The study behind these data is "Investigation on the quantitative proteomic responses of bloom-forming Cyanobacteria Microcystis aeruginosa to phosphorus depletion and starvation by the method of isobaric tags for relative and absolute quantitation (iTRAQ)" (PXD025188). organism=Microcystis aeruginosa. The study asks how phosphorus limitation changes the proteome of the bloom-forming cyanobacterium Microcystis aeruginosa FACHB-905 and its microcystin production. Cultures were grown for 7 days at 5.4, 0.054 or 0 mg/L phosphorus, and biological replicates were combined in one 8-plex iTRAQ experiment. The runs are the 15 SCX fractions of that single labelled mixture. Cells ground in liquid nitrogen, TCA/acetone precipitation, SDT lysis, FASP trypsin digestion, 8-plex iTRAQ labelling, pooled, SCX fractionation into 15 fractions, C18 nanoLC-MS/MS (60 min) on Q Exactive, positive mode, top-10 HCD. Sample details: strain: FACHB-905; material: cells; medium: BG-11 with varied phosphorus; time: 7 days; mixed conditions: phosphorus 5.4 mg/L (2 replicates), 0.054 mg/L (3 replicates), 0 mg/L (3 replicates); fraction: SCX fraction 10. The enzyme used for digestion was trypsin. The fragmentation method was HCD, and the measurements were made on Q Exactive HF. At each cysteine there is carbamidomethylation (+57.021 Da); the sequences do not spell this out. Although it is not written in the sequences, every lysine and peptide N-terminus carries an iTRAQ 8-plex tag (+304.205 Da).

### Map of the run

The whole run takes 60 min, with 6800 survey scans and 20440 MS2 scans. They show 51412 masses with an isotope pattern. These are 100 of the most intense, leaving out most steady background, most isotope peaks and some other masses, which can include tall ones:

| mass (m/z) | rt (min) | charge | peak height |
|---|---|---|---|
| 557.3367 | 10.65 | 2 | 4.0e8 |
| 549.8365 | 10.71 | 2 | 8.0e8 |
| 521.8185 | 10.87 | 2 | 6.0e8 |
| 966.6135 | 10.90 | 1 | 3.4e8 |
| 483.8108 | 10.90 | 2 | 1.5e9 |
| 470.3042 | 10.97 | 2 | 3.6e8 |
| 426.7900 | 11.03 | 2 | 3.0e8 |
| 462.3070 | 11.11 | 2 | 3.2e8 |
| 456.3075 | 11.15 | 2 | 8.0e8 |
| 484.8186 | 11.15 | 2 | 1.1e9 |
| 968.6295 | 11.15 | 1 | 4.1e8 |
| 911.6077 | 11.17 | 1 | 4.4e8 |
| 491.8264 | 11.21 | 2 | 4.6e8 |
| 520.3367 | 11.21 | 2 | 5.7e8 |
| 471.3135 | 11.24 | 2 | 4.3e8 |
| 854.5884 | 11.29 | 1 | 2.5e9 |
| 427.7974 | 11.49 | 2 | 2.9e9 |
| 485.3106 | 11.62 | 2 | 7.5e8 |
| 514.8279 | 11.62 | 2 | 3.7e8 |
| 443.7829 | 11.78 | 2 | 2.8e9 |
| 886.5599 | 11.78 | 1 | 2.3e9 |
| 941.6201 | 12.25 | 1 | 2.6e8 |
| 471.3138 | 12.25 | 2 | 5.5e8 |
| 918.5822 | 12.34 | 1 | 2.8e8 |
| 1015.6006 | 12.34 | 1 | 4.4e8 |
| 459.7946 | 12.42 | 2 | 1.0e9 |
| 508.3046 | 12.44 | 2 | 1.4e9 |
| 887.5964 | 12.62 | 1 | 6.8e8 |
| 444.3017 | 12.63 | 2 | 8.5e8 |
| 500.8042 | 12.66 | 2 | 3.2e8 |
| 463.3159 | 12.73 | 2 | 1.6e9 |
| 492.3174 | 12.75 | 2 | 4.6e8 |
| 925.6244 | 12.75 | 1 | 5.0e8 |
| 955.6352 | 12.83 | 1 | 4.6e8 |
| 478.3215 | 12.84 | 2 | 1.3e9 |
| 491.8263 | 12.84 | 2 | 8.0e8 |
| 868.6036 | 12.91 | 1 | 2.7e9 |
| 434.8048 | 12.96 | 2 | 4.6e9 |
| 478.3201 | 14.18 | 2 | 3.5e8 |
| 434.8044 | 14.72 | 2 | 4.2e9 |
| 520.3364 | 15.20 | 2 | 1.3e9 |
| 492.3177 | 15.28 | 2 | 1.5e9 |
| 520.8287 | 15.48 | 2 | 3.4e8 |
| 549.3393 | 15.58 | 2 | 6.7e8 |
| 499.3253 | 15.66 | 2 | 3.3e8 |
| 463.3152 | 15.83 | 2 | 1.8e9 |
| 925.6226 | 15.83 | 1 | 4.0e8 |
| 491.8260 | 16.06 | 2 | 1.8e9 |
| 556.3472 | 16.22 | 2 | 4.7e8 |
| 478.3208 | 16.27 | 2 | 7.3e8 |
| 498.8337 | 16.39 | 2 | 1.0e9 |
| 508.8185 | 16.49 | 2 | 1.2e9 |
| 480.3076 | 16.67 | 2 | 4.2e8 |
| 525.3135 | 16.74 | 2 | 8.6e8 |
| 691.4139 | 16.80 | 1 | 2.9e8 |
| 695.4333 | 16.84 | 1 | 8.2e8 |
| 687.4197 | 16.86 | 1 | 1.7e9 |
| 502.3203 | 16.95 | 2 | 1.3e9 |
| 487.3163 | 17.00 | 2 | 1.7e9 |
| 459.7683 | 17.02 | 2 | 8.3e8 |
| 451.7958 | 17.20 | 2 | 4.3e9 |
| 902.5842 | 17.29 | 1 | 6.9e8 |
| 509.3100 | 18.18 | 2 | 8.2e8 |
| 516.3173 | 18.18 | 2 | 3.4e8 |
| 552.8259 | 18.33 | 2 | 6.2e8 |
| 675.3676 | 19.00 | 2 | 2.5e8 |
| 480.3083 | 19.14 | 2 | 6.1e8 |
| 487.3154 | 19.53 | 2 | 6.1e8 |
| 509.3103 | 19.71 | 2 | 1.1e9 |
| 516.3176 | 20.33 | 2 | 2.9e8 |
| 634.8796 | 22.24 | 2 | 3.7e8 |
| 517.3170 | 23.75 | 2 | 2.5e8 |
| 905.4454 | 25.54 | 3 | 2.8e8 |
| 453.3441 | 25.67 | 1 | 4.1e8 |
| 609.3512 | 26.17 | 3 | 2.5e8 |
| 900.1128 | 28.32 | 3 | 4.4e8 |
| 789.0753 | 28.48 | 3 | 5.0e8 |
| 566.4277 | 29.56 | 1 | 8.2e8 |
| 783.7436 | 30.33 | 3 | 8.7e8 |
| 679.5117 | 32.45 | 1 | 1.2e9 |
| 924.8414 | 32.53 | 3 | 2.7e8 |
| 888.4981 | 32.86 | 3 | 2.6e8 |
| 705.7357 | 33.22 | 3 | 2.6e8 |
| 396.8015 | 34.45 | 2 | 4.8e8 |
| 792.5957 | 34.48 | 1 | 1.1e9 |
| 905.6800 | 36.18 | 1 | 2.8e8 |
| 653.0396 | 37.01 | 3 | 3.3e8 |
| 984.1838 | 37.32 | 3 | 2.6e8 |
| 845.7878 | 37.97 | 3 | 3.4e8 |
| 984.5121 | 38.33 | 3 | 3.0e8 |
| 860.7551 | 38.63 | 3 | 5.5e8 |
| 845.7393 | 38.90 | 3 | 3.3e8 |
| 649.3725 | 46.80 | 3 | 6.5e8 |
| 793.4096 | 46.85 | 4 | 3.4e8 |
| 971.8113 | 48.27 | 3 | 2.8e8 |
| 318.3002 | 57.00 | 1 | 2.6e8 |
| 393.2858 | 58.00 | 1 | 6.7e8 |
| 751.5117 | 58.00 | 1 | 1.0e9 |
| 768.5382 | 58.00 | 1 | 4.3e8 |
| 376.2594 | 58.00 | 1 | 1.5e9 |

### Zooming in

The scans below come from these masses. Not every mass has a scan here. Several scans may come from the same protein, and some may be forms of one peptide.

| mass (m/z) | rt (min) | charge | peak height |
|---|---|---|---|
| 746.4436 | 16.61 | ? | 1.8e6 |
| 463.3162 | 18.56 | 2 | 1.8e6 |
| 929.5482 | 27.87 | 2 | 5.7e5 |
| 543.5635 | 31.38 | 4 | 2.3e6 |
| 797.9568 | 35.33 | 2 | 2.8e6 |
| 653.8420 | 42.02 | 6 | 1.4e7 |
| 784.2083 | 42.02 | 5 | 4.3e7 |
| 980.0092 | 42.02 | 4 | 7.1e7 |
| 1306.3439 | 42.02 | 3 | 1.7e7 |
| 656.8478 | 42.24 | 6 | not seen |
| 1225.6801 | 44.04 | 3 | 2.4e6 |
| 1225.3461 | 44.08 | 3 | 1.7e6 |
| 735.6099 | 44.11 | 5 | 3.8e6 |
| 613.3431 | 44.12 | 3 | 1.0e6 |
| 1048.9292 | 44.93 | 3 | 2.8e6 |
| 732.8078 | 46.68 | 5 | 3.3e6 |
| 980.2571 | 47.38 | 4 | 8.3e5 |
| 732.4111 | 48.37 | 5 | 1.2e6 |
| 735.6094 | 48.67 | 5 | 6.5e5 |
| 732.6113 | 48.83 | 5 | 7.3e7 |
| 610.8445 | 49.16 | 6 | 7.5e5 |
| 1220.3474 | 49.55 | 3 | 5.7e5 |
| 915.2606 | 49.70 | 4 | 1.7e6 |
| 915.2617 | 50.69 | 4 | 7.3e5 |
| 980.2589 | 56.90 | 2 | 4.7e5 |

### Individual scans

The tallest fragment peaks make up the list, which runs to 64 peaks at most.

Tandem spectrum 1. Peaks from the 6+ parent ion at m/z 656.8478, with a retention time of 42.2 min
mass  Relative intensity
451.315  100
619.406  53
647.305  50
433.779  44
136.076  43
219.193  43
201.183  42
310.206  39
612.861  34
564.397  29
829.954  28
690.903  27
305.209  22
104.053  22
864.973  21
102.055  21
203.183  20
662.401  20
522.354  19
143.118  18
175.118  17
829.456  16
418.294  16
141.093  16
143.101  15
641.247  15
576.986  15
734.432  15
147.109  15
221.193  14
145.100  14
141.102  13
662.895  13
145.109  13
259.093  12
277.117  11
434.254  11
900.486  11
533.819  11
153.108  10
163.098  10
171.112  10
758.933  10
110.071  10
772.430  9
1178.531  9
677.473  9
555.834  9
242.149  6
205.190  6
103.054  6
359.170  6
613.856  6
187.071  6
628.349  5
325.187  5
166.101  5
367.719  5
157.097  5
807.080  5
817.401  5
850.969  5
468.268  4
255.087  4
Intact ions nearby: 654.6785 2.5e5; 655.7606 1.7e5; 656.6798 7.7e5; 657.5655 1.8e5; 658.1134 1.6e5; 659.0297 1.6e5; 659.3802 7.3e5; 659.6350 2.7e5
Annotated peaks: 451.32 [y1], 522.35 [y2], 619.41 [y3], 310.21 [y3++], 734.43 [y4], 367.72 [y4++], 434.25 [b1], 433.78 [b2++], 555.83 [b4++], 612.86 [b5++], 662.40 [b6++], 690.90 [b7++], 772.43 [b8++], 829.46 [b9++], 864.97 [b10++], 900.49 [b11++], 143.12 [int GI-CO], 157.10 [int VG], 171.11 [int GI], 187.07 [int GE], 242.15 [int AGI], 277.12 [int EF], 359.17 [int PFN], 102.06 [Imm-E], 104.05 [Imm-M], 136.08 [Imm-Y], 305.21 [cleaved tag], 829.95 [b9++ 13C]
Potential peptides:
1. EKPFNVGYNAATGEFSDM[Oxidation]FEAGIVDPAK with an M+3 precursor (90%)

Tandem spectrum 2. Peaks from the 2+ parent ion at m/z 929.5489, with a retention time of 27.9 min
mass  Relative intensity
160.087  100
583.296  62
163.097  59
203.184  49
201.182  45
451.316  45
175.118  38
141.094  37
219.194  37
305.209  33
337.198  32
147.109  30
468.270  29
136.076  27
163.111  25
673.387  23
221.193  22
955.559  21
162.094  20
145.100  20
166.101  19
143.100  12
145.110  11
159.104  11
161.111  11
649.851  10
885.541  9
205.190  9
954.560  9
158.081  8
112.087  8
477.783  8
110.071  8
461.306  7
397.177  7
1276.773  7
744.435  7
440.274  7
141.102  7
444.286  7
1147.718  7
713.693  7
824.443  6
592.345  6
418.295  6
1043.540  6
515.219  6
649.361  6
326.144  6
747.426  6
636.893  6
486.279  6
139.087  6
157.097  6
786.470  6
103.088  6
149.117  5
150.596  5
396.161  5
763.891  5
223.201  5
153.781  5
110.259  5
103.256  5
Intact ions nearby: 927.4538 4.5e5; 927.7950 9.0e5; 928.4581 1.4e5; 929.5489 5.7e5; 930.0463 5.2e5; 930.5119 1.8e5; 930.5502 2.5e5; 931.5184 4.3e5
Annotated peaks: no assignments
Potential peptides: none found

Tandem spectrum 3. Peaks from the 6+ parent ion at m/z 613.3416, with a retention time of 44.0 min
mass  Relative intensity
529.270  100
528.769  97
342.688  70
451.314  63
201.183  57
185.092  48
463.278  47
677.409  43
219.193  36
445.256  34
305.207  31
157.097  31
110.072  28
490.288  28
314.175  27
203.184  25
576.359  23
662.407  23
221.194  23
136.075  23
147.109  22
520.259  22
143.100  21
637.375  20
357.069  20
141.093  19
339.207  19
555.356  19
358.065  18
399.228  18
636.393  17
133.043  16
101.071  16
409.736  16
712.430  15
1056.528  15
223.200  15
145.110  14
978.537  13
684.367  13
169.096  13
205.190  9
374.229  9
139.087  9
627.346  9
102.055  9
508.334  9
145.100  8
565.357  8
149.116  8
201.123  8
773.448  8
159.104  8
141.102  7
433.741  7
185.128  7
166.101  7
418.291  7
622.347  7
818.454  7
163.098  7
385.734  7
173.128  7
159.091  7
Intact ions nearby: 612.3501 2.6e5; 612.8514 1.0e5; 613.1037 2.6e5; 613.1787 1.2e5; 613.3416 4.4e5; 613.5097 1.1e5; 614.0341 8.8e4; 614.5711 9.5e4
Annotated peaks: 451.31 [y1], 677.41 [y3], 339.21 [y3++], 555.36 [y4++], 662.41 [y6++], 463.28 [b2], 576.36 [b3], 818.45 [b5], 101.07 [Imm-Q], 102.06 [Imm-E], 133.04 [Imm-C(cam)], 305.21 [cleaved tag]
Potential peptides:
1. SALQNAASIAGM[Oxidation]VLTTECIVVDKPEK with an M+1 precursor (90%)

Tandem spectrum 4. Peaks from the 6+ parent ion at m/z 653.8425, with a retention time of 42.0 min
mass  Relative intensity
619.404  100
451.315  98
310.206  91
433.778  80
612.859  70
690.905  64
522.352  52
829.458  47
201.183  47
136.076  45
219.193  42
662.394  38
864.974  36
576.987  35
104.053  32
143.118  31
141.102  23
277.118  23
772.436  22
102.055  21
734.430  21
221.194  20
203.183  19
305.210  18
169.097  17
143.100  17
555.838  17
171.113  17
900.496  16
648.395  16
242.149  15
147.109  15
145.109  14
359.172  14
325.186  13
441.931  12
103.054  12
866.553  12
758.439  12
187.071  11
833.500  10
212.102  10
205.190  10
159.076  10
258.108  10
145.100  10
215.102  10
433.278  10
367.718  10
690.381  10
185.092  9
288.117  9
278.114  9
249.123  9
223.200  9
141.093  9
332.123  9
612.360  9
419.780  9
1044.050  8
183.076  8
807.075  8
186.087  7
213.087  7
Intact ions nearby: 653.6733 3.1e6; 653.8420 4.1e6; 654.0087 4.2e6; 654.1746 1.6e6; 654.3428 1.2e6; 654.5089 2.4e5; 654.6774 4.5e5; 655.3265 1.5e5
Annotated peaks: 451.32 [y1], 522.35 [y2], 619.40 [y3], 310.21 [y3++], 734.43 [y4], 367.72 [y4++], 833.50 [y5], 866.55 [b2], 433.78 [b2++], 555.84 [b4++], 612.86 [b5++], 662.39 [b6++], 690.91 [b7++], 772.44 [b8++], 829.46 [b9++], 864.97 [b10++], 900.50 [b11++], 1044.05 [b14++], 141.10 [int PA-CO], 143.12 [int GI-CO], 159.08 [int TG], 169.10 [int PA], 171.11 [int GI], 185.09 [int DP-CO], 186.09 [int NA], 187.07 [int GE], 213.09 [int DP], 215.10 [int VD], 242.15 [int AGI], 249.12 [int EF-CO], 258.11 [int EAG], 277.12 [int EF], 288.12 [int TGE], 359.17 [int PFN], 102.06 [Imm-E], 104.05 [Imm-M], 136.08 [Imm-Y], 305.21 [cleaved tag]
Potential peptides:
1. EKPFNVGYNAATGEFSDMFEAGIVDPAK with an M+1 precursor (99%)

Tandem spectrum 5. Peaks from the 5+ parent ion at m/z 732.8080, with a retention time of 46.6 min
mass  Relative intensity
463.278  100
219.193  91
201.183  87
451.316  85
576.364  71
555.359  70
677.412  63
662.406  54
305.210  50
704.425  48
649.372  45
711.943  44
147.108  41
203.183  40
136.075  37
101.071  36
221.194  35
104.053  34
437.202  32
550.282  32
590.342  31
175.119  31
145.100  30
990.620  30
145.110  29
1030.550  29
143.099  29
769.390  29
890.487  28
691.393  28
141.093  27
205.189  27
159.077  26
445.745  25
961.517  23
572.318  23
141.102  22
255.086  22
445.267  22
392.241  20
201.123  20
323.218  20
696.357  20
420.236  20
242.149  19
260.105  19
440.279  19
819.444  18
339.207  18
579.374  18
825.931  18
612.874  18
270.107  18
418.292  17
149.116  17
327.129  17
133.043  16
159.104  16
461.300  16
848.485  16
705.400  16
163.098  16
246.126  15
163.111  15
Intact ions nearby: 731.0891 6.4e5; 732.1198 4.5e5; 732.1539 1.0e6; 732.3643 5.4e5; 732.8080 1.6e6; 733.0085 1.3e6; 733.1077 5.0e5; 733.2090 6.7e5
Annotated peaks: 451.32 [y1], 677.41 [y3], 339.21 [y3++], 555.36 [y4++], 612.87 [y5++], 662.41 [y6++], 711.94 [y7++], 848.49 [y9++], 392.24 [b1], 463.28 [b2], 576.36 [b3], 704.43 [b4], 819.44 [b5], 890.49 [b6], 961.52 [b7], 445.27 [b2-H2O], 1030.55 [b8-H2O], 242.15 [int IAG], 260.11 [int AGM], 101.07 [Imm-Q], 104.05 [Imm-M], 133.04 [Imm-C(cam)], 305.21 [cleaved tag]
Potential peptides:
1. SALQN[Deamidated]AASIAGMVLTTECIVVDKPEK with an M+1 precursor (80%)
2. SALQ[Deamidated]NAASIAGMVLTTECIVVDKPEK with an M+1 precursor (5%)

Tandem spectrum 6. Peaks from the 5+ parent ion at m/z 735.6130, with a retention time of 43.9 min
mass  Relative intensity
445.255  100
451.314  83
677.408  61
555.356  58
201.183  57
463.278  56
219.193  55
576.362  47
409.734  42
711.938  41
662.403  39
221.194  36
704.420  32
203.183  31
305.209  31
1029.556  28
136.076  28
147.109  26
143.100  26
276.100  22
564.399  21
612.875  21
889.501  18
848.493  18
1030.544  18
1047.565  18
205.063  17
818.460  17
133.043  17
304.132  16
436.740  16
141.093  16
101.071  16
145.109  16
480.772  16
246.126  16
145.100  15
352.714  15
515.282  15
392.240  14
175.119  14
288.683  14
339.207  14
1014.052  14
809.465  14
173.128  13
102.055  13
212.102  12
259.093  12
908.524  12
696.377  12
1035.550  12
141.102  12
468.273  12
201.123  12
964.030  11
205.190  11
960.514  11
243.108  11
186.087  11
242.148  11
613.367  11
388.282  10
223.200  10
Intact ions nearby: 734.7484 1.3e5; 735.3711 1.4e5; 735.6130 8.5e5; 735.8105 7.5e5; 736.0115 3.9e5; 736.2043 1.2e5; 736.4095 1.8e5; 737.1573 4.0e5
Annotated peaks: 451.31 [y1], 677.41 [y3], 339.21 [y3++], 555.36 [y4++], 662.40 [y6++], 711.94 [y7++], 848.49 [y9++], 1014.05 [y12++], 392.24 [b1], 463.28 [b2], 576.36 [b3], 704.42 [b4], 818.46 [b5], 889.50 [b6], 1047.57 [b8], 1029.56 [b8-H2O], 1030.54 [b8-NH3], 242.15 [int IAG], 276.10 [int AGM[Oxidation]], 304.13 [int GM[Oxidation]V], 101.07 [Imm-Q], 102.06 [Imm-E], 133.04 [Imm-C(cam)], 305.21 [cleaved tag]
Potential peptides:
1. SALQNAASIAGM[Oxidation]VLTTECIVVDKPEK (99%)

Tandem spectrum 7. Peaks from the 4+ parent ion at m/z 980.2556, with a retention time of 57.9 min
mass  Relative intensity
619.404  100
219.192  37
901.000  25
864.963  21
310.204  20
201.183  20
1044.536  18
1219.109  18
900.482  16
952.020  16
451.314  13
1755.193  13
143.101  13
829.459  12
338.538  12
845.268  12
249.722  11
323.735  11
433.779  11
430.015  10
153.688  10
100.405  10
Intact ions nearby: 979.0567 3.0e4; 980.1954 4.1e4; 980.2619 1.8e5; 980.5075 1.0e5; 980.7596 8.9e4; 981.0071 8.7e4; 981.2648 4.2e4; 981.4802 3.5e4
Annotated peaks: 451.31 [y1], 619.40 [y3], 310.20 [y3++], 433.78 [b2++], 829.46 [b9++], 864.96 [b10++], 900.48 [b11++]
Potential peptides:
1. EKPFNVGYNAATGEFSDMFEAGIVDPAK with an M+1 precursor (15%)
2. EKPFNVGYN[Deamidated]AATGEFSDMFEAGIVDPAK (10%)
3. EKPFN[Deamidated]VGYNAATGEFSDMFEAGIVDPAK (10%)
4. another sequence or form (65%)

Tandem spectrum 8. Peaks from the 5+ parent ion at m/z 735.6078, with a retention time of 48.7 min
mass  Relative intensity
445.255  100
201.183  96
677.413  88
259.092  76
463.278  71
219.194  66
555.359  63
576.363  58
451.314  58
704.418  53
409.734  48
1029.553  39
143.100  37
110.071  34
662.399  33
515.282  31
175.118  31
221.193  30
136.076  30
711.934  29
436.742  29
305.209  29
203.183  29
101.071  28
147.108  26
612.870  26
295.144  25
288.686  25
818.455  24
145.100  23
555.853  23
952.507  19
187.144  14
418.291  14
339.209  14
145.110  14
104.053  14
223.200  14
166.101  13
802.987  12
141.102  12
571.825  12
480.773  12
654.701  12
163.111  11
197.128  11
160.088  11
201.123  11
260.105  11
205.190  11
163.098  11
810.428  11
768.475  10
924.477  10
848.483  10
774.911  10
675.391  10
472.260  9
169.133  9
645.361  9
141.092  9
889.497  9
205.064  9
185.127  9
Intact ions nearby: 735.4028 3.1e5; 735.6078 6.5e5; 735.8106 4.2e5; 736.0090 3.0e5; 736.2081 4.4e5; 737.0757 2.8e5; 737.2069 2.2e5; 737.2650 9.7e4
Same precursor as scan 6, but 5 min later. Shared peaks include that scan's b6, y1, y3, y3++, y4++, y6++, y7++ and y9++.
Annotated peaks: 451.31 [y1], 677.41 [y3], 339.21 [y3++], 555.36 [y4++], 612.87 [y5++], 662.40 [y6++], 711.93 [y7++], 768.48 [y8++], 848.48 [y9++], 463.28 [b2], 576.36 [b3], 704.42 [b4], 818.46 [b5], 889.50 [b6], 1029.55 [b8-H2O], 101.07 [Imm-Q], 104.05 [Imm-M], 305.21 [cleaved tag]
Potential peptides:
1. SALQNAASIAGM[Oxidation]VLTTECIVVDKPEK (99%)

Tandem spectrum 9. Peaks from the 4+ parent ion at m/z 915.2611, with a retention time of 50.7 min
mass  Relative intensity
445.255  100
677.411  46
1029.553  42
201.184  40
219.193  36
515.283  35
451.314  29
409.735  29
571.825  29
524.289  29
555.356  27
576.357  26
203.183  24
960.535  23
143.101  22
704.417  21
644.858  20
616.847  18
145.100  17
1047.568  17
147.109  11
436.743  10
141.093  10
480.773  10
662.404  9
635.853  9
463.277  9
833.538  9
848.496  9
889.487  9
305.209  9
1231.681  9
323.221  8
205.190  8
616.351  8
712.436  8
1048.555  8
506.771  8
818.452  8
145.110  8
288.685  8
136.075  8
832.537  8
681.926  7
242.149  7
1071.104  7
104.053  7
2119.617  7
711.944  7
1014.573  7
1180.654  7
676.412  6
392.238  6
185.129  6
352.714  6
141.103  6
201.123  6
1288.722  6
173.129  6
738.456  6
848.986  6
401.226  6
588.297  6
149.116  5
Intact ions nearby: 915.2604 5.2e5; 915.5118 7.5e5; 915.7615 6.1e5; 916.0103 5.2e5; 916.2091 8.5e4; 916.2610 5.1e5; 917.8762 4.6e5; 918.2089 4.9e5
Against scan 8, the neutral mass is about 15.99 Da lighter. Shared peaks include scan 8's b5, b6, y1, y3, y4++, y6++, y7++ and y9++.
Annotated peaks: 451.31 [y1], 677.41 [y3], 555.36 [y4++], 662.40 [y6++], 711.94 [y7++], 848.50 [y9++], 392.24 [b1], 463.28 [b2], 576.36 [b3], 704.42 [b4], 818.45 [b5], 889.49 [b6], 960.54 [b7], 1047.57 [b8], 1231.68 [b10], 1288.72 [b11], 1029.55 [b8-H2O], 242.15 [int IAG], 104.05 [Imm-M], 305.21 [cleaved tag]
Potential peptides:
1. SALQNAASIAGMVLTTECIVVDKPEK (99%)

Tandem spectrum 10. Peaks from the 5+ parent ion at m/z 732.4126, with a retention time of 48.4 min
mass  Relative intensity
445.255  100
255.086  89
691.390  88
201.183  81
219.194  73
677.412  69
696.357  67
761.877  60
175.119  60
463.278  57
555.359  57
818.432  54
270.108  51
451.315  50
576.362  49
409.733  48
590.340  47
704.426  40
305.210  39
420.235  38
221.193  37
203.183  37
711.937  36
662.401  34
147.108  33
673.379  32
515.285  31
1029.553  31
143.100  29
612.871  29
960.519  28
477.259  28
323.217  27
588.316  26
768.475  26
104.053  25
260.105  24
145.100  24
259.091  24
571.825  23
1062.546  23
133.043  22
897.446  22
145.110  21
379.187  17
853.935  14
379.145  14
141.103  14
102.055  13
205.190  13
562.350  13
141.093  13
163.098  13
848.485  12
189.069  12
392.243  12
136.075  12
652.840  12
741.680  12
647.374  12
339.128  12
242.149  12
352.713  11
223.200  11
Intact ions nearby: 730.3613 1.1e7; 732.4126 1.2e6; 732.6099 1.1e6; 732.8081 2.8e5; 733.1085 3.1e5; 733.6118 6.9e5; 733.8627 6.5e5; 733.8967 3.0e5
Same neutral mass as scan 9, at another charge, but 2 min earlier. The peaks in common include that scan's b4, b7, y1, y3, y4++, y6++, y7++ and y9++.
Annotated peaks: 451.32 [y1], 677.41 [y3], 555.36 [y4++], 612.87 [y5++], 662.40 [y6++], 711.94 [y7++], 768.48 [y8++], 848.49 [y9++], 392.24 [b1], 463.28 [b2], 576.36 [b3], 704.43 [b4], 960.52 [b7], 562.35 [y2-H2O], 1029.55 [b8-H2O], 242.15 [int IAG], 260.11 [int AGM], 102.06 [Imm-E], 104.05 [Imm-M], 133.04 [Imm-C(cam)], 305.21 [cleaved tag]
Potential peptides:
1. SALQNAASIAGMVLTTECIVVDKPEK (90%)

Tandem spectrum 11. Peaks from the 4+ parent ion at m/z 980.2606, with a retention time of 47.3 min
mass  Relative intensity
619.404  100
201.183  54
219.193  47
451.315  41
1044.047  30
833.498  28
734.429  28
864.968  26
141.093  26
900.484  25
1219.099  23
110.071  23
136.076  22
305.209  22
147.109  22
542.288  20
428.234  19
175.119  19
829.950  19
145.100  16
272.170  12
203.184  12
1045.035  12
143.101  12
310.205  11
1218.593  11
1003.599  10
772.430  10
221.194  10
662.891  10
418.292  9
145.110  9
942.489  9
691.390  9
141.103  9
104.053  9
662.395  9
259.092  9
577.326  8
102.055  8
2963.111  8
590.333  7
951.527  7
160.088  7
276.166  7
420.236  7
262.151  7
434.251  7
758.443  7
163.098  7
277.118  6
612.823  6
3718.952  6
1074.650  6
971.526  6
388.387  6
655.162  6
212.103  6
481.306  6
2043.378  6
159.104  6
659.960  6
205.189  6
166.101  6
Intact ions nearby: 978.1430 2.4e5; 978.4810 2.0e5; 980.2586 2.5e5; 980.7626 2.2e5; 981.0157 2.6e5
Annotated peaks: 451.32 [y1], 619.40 [y3], 310.21 [y3++], 734.43 [y4], 833.50 [y5], 1003.60 [y7], 1074.65 [y8], 434.25 [b1], 662.40 [b6++], 772.43 [b8++], 864.97 [b10++], 900.48 [b11++], 1044.05 [b14++], 1218.59 [b17++], 942.49 [b12-NH3++], 102.06 [Imm-E], 104.05 [Imm-M], 136.08 [Imm-Y], 305.21 [cleaved tag], 1219.10 [b17++ 13C]
Potential peptides:
1. EKPFNVGYNAATGEFSDMFEAGIVDPAK with an M+1 precursor (90%)

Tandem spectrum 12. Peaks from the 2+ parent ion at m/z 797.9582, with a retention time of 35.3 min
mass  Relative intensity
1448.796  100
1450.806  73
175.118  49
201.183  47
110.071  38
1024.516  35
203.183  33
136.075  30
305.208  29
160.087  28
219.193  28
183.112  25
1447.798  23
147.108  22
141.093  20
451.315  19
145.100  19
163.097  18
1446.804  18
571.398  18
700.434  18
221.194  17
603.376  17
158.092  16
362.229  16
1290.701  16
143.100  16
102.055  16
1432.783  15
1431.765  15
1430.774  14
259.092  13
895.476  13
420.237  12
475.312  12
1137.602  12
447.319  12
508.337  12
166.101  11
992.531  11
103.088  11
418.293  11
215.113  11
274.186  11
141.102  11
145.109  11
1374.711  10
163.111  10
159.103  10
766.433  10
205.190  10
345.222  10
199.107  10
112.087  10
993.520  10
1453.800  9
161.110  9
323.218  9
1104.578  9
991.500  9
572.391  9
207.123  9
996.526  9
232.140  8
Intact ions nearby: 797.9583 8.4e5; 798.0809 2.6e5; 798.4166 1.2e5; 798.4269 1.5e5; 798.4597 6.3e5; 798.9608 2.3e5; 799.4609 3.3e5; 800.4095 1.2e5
Annotated peaks: 175.12 [y1], 232.14 [y2], 345.22 [y3], 571.40 [y5], 700.43 [y6], 992.53 [y8], 362.23 [b1], 475.31 [b2], 603.38 [b3], 766.43 [b4], 895.48 [b5], 1024.52 [b6], 1137.60 [b7], 158.09 [y1-NH3], 215.11 [y2-NH3], 447.32 [a2], 996.53 [a6], 102.06 [Imm-E], 112.09 [Imm-R-NH3], 136.08 [Imm-Y]
Potential peptides:
1. GLQYEEIILGR (99%)

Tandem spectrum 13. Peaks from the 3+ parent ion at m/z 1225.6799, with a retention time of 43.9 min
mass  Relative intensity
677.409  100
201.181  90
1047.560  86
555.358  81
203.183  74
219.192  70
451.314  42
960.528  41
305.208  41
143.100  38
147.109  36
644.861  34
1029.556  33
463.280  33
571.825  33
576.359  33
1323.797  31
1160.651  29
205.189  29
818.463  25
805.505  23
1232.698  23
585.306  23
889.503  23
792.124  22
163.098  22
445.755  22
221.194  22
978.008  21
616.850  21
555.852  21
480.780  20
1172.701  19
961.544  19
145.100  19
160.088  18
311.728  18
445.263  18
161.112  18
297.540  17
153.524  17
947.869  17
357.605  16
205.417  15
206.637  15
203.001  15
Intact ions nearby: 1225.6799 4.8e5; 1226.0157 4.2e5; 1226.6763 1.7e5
Annotated peaks: 451.31 [y1], 677.41 [y3], 555.36 [y4++], 1323.80 [y6], 463.28 [b2], 576.36 [b3], 818.46 [b5], 889.50 [b6], 960.53 [b7], 1047.56 [b8], 1160.65 [b9], 445.26 [b2-H2O], 1029.56 [b8-H2O], 305.21 [cleaved tag]
Potential peptides:
1. SALQNAASIAGM[Oxidation]VLTTECIVVDKPEK with an M+1 precursor (90%)

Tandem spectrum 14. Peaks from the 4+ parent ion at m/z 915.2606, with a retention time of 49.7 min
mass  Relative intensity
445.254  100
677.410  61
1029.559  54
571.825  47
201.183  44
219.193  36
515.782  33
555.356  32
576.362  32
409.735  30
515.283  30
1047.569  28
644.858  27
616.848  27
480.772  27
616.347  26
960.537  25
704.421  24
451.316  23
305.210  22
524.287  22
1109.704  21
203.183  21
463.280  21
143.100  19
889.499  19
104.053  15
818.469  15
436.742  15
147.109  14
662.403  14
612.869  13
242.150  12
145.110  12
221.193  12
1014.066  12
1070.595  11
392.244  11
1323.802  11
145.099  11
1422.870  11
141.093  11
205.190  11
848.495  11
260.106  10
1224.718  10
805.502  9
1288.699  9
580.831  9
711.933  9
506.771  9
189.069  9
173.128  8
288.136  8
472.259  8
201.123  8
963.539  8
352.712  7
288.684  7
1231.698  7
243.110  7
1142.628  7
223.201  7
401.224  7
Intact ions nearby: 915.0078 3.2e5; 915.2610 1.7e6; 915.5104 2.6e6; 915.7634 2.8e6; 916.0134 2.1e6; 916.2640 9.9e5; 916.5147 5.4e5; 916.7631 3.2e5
The same precursor as scan 9. Shared peaks include scan 9's b10, b11, y1, y3, y4++, y6++, y7++ and y9++.
Annotated peaks: 451.32 [y1], 677.41 [y3], 1109.70 [y4], 555.36 [y4++], 612.87 [y5++], 1323.80 [y6], 662.40 [y6++], 1422.87 [y7], 711.93 [y7++], 848.50 [y9++], 963.54 [y11++], 1014.07 [y12++], 1070.60 [y13++], 392.24 [b1], 463.28 [b2], 576.36 [b3], 704.42 [b4], 818.47 [b5], 889.50 [b6], 960.54 [b7], 1047.57 [b8], 1231.70 [b10], 1288.70 [b11], 1029.56 [b8-H2O], 1142.63 [b9-H2O], 173.13 [int SI-CO], 189.07 [int GM], 201.12 [int SI], 242.15 [int LQ], 243.11 [int QN], 260.11 [int AGM], 288.14 [int GMV], 472.26 [int CIVV], 104.05 [Imm-M], 305.21 [cleaved tag]
Potential peptides:
1. SALQNAASIAGMVLTTECIVVDKPEK (99%)

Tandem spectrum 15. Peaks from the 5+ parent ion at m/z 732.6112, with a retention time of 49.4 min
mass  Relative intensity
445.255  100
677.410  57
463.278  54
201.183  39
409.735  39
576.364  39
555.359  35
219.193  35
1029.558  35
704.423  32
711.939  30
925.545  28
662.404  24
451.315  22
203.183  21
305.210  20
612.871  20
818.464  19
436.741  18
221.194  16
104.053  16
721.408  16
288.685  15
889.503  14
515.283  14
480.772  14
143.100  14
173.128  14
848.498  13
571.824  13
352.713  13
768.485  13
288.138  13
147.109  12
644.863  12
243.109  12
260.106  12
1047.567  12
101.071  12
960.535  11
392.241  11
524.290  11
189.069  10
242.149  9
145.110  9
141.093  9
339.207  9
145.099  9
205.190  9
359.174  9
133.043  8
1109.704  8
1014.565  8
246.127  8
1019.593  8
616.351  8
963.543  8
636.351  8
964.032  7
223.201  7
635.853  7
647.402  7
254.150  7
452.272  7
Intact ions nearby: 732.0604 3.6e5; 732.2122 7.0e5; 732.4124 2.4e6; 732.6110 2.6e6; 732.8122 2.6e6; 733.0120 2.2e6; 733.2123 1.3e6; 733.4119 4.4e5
Annotated peaks: 451.32 [y1], 677.41 [y3], 339.21 [y3++], 1109.70 [y4], 555.36 [y4++], 612.87 [y5++], 662.40 [y6++], 711.94 [y7++], 768.49 [y8++], 848.50 [y9++], 963.54 [y11++], 392.24 [b1], 463.28 [b2], 576.36 [b3], 704.42 [b4], 818.46 [b5], 889.50 [b6], 960.54 [b7], 1047.57 [b8], 1029.56 [b8-H2O], 189.07 [int GM], 242.15 [int LQ], 243.11 [int QN], 260.11 [int AGM], 288.14 [int GMV], 359.17 [int AGMV], 647.40 [int VDK], 101.07 [Imm-Q], 104.05 [Imm-M], 133.04 [Imm-C(cam)], 305.21 [cleaved tag]
Potential peptides:
1. SALQNAASIAGMVLTTECIVVDKPEK with an M+1 precursor (99%)

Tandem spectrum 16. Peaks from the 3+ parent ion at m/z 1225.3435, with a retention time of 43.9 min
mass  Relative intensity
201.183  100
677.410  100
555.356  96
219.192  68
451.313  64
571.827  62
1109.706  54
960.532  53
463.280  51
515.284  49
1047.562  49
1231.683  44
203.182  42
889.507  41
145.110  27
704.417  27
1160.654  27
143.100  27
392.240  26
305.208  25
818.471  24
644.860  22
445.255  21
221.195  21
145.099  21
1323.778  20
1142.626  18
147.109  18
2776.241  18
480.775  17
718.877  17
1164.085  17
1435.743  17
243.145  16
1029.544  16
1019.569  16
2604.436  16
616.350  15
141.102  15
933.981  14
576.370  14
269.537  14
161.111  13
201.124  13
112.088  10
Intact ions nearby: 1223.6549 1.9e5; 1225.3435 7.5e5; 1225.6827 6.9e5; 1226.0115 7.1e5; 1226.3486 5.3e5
The same neutral mass as scan 8, in a different charge state, but 5 min earlier. Shared peaks include scan 8's b2, b3, b4, b5, b6, y1, y3 and y4++.
Annotated peaks: 451.31 [y1], 677.41 [y3], 1109.71 [y4], 555.36 [y4++], 1323.78 [y6], 392.24 [b1], 463.28 [b2], 576.37 [b3], 704.42 [b4], 818.47 [b5], 889.51 [b6], 960.53 [b7], 1047.56 [b8], 1160.65 [b9], 1231.68 [b10], 1435.74 [b12], 1029.54 [b8-H2O], 1142.63 [b9-H2O], 1019.57 [a8], 305.21 [cleaved tag]
Potential peptides:
1. SALQNAASIAGM[Oxidation]VLTTECIVVDKPEK (99%)

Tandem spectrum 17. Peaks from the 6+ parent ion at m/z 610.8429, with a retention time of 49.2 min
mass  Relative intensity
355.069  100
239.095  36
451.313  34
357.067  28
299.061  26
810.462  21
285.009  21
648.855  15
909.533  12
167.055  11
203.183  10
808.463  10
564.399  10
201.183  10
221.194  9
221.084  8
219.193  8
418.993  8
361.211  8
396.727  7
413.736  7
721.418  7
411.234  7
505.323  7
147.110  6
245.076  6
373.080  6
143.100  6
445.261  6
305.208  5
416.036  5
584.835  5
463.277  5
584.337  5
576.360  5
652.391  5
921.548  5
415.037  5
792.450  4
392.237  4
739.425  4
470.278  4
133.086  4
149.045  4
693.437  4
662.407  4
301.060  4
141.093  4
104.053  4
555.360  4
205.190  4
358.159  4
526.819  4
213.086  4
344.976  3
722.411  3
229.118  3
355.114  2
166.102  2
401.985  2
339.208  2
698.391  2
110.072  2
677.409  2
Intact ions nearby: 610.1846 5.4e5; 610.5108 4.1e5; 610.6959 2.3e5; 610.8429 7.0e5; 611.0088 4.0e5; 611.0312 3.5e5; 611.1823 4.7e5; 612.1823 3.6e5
Annotated peaks: 451.31 [y1], 677.41 [y3], 339.21 [y3++], 555.36 [y4++], 662.41 [y6++], 392.24 [b1], 463.28 [b2], 576.36 [b3], 445.26 [b2-H2O], 104.05 [Imm-M], 305.21 [cleaved tag]
Potential peptides:
1. SALQNAASIAGMVLTTECIVVDKPEK with an M+2 precursor (40%)
2. SALQN[Deamidated]AASIAGMVLTTECIVVDKPEK with an M+1 precursor (20%)
3. another sequence or form (40%)
Either deamidation, or the instrument picked a heavier isotope.

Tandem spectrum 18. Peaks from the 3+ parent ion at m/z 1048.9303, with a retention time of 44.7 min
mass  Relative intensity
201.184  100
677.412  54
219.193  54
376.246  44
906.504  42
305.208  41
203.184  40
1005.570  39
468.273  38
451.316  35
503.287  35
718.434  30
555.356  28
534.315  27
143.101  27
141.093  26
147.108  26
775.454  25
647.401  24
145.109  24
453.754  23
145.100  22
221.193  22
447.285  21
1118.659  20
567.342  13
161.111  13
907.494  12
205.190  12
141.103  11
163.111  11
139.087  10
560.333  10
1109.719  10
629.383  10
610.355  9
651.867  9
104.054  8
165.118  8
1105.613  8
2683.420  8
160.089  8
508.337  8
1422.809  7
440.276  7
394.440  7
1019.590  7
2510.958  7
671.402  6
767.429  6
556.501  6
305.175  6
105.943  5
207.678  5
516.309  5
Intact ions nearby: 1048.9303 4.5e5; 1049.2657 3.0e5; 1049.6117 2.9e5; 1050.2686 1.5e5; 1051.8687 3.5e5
Against scan 14, this peptide measures about 513.24 Da lighter. Shared peaks include that scan's y1, y3, y4 and y4++. Shifted by that mass: that scan's b6 to 376.25 (b1 here), b7 to 447.29 (b2 here), b8 to 534.32 (b3 here), b11 to 775.45 (b6 here).
Annotated peaks: 451.32 [y1], 677.41 [y3], 1109.72 [y4], 555.36 [y4++], 376.25 [b1], 447.29 [b2], 534.32 [b3], 647.40 [b4], 718.43 [b5], 775.45 [b6], 906.50 [b7], 1005.57 [b8], 1118.66 [b9], 516.31 [b3-H2O], 629.38 [b4-H2O], 104.05 [Imm-M], 305.21 [cleaved tag]
Potential peptides:
1. AASIAGMVLTTECIVVDKPEK (99%)

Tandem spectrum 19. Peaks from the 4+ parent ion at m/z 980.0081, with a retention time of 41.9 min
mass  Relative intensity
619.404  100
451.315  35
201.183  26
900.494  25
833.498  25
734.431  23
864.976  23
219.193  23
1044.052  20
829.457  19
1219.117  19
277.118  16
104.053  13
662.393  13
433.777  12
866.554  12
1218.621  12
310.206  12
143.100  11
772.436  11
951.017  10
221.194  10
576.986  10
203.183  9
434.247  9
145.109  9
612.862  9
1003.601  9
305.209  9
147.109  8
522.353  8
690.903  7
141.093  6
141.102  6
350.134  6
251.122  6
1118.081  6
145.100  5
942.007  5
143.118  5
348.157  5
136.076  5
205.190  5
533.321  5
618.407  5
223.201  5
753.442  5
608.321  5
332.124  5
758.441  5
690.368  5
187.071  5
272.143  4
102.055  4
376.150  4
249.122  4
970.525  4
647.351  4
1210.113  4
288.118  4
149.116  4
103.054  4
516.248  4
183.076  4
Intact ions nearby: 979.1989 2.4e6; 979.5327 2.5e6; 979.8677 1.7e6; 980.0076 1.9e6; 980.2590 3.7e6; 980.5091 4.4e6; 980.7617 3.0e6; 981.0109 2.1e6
Annotated peaks: 451.32 [y1], 522.35 [y2], 619.40 [y3], 310.21 [y3++], 734.43 [y4], 833.50 [y5], 1003.60 [y7], 866.55 [b2], 433.78 [b2++], 612.86 [b5++], 662.39 [b6++], 690.90 [b7++], 772.44 [b8++], 829.46 [b9++], 864.98 [b10++], 900.49 [b11++], 951.02 [b12++], 1044.05 [b14++], 1218.62 [b17++], 942.01 [b12-H2O++], 970.53 [b13-H2O++], 187.07 [int GE], 249.12 [int EF-CO], 277.12 [int EF], 288.12 [int TGE], 332.12 [int FSD-H2O], 350.13 [int FSD], 102.06 [Imm-E], 104.05 [Imm-M], 136.08 [Imm-Y], 305.21 [cleaved tag], 1219.12 [b17++ 13C]
Potential peptides:
1. EKPFNVGYNAATGEFSDMFEAGIVDPAK (99%)

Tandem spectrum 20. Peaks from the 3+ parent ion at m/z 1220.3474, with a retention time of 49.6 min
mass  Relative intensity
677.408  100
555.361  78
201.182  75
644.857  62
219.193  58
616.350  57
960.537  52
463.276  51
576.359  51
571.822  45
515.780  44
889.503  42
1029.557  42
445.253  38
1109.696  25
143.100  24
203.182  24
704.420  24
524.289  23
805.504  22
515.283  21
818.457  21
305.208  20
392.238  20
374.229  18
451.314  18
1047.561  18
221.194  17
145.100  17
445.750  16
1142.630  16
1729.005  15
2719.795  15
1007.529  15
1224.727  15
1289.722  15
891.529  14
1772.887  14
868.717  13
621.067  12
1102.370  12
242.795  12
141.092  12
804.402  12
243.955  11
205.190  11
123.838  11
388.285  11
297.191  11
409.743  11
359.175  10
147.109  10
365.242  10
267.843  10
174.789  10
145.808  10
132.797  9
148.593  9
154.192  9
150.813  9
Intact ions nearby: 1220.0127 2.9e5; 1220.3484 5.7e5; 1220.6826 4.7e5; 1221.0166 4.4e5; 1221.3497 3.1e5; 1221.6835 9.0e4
Annotated peaks: 451.31 [y1], 677.41 [y3], 1109.70 [y4], 555.36 [y4++], 1224.73 [y5], 392.24 [b1], 463.28 [b2], 576.36 [b3], 704.42 [b4], 818.46 [b5], 889.50 [b6], 960.54 [b7], 1047.56 [b8], 1029.56 [b8-H2O], 1142.63 [b9-H2O], 305.21 [cleaved tag]
Potential peptides:
1. SALQNAASIAGMVLTTECIVVDKPEK with an M+1 precursor (90%)

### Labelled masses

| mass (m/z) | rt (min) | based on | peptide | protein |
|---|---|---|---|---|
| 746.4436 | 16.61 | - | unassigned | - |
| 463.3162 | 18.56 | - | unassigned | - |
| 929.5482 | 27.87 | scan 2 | unassigned | - |
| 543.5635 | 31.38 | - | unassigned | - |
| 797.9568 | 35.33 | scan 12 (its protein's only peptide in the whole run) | GLQYEEIILGR | Putative peroxiredoxin (B0JLA1) (rests on one peptide) |
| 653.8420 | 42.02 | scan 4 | EKPFNVGYNAATGEFSDMFEAGIVDPAK with an M+1 precursor | groEL1 |
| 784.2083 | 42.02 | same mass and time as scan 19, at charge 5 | EKPFNVGYNAATGEFSDMFEAGIVDPAK | groEL1 |
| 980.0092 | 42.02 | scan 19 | EKPFNVGYNAATGEFSDMFEAGIVDPAK | groEL1 |
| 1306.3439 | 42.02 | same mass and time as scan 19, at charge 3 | EKPFNVGYNAATGEFSDMFEAGIVDPAK | groEL1 |
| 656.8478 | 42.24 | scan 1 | EKPFNVGYNAATGEFSDM[Oxidation]FEAGIVDPAK with an M+3 precursor | groEL1 |
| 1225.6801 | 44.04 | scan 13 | SALQNAASIAGM[Oxidation]VLTTECIVVDKPEK with an M+1 precursor | groEL1 |
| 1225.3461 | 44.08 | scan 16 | SALQNAASIAGM[Oxidation]VLTTECIVVDKPEK | groEL1 |
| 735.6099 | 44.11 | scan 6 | SALQNAASIAGM[Oxidation]VLTTECIVVDKPEK | groEL1 |
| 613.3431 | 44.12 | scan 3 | SALQNAASIAGM[Oxidation]VLTTECIVVDKPEK with an M+1 precursor | groEL1 |
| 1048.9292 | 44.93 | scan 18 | AASIAGMVLTTECIVVDKPEK | groEL1 |
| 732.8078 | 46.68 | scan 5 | SALQN[Deamidated]AASIAGMVLTTECIVVDKPEK with an M+1 precursor (uncertain) | groEL1 |
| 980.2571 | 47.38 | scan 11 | EKPFNVGYNAATGEFSDMFEAGIVDPAK with an M+1 precursor | groEL1 |
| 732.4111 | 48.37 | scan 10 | SALQNAASIAGMVLTTECIVVDKPEK | groEL1 |
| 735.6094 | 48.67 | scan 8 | SALQNAASIAGM[Oxidation]VLTTECIVVDKPEK | groEL1 |
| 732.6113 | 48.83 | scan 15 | SALQNAASIAGMVLTTECIVVDKPEK with an M+1 precursor | groEL1 |
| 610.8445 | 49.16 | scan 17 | SALQNAASIAGMVLTTECIVVDKPEK with an M+2 precursor (only a guess) | groEL1, if the peptide is right |
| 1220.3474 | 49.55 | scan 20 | SALQNAASIAGMVLTTECIVVDKPEK with an M+1 precursor | groEL1 |
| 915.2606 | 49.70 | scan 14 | SALQNAASIAGMVLTTECIVVDKPEK | groEL1 |
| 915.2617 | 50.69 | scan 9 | SALQNAASIAGMVLTTECIVVDKPEK | groEL1 |
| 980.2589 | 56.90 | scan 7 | EKPFNVGYNAATGEFSDMFEAGIVDPAK with an M+1 precursor (only a guess) | groEL1, if the peptide is right |

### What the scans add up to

- Scans 1, 3, 4, 5, 6, 8, 9, 10, 11, 13, 14, 15, 16, 18, 19 and 20: 3 peptides of Chaperonin GroEL (groEL1, B0JUI2). These scans cover residues 471-498 and 502-527 of its 541 residues. Scans 7 and 17 may belong here too.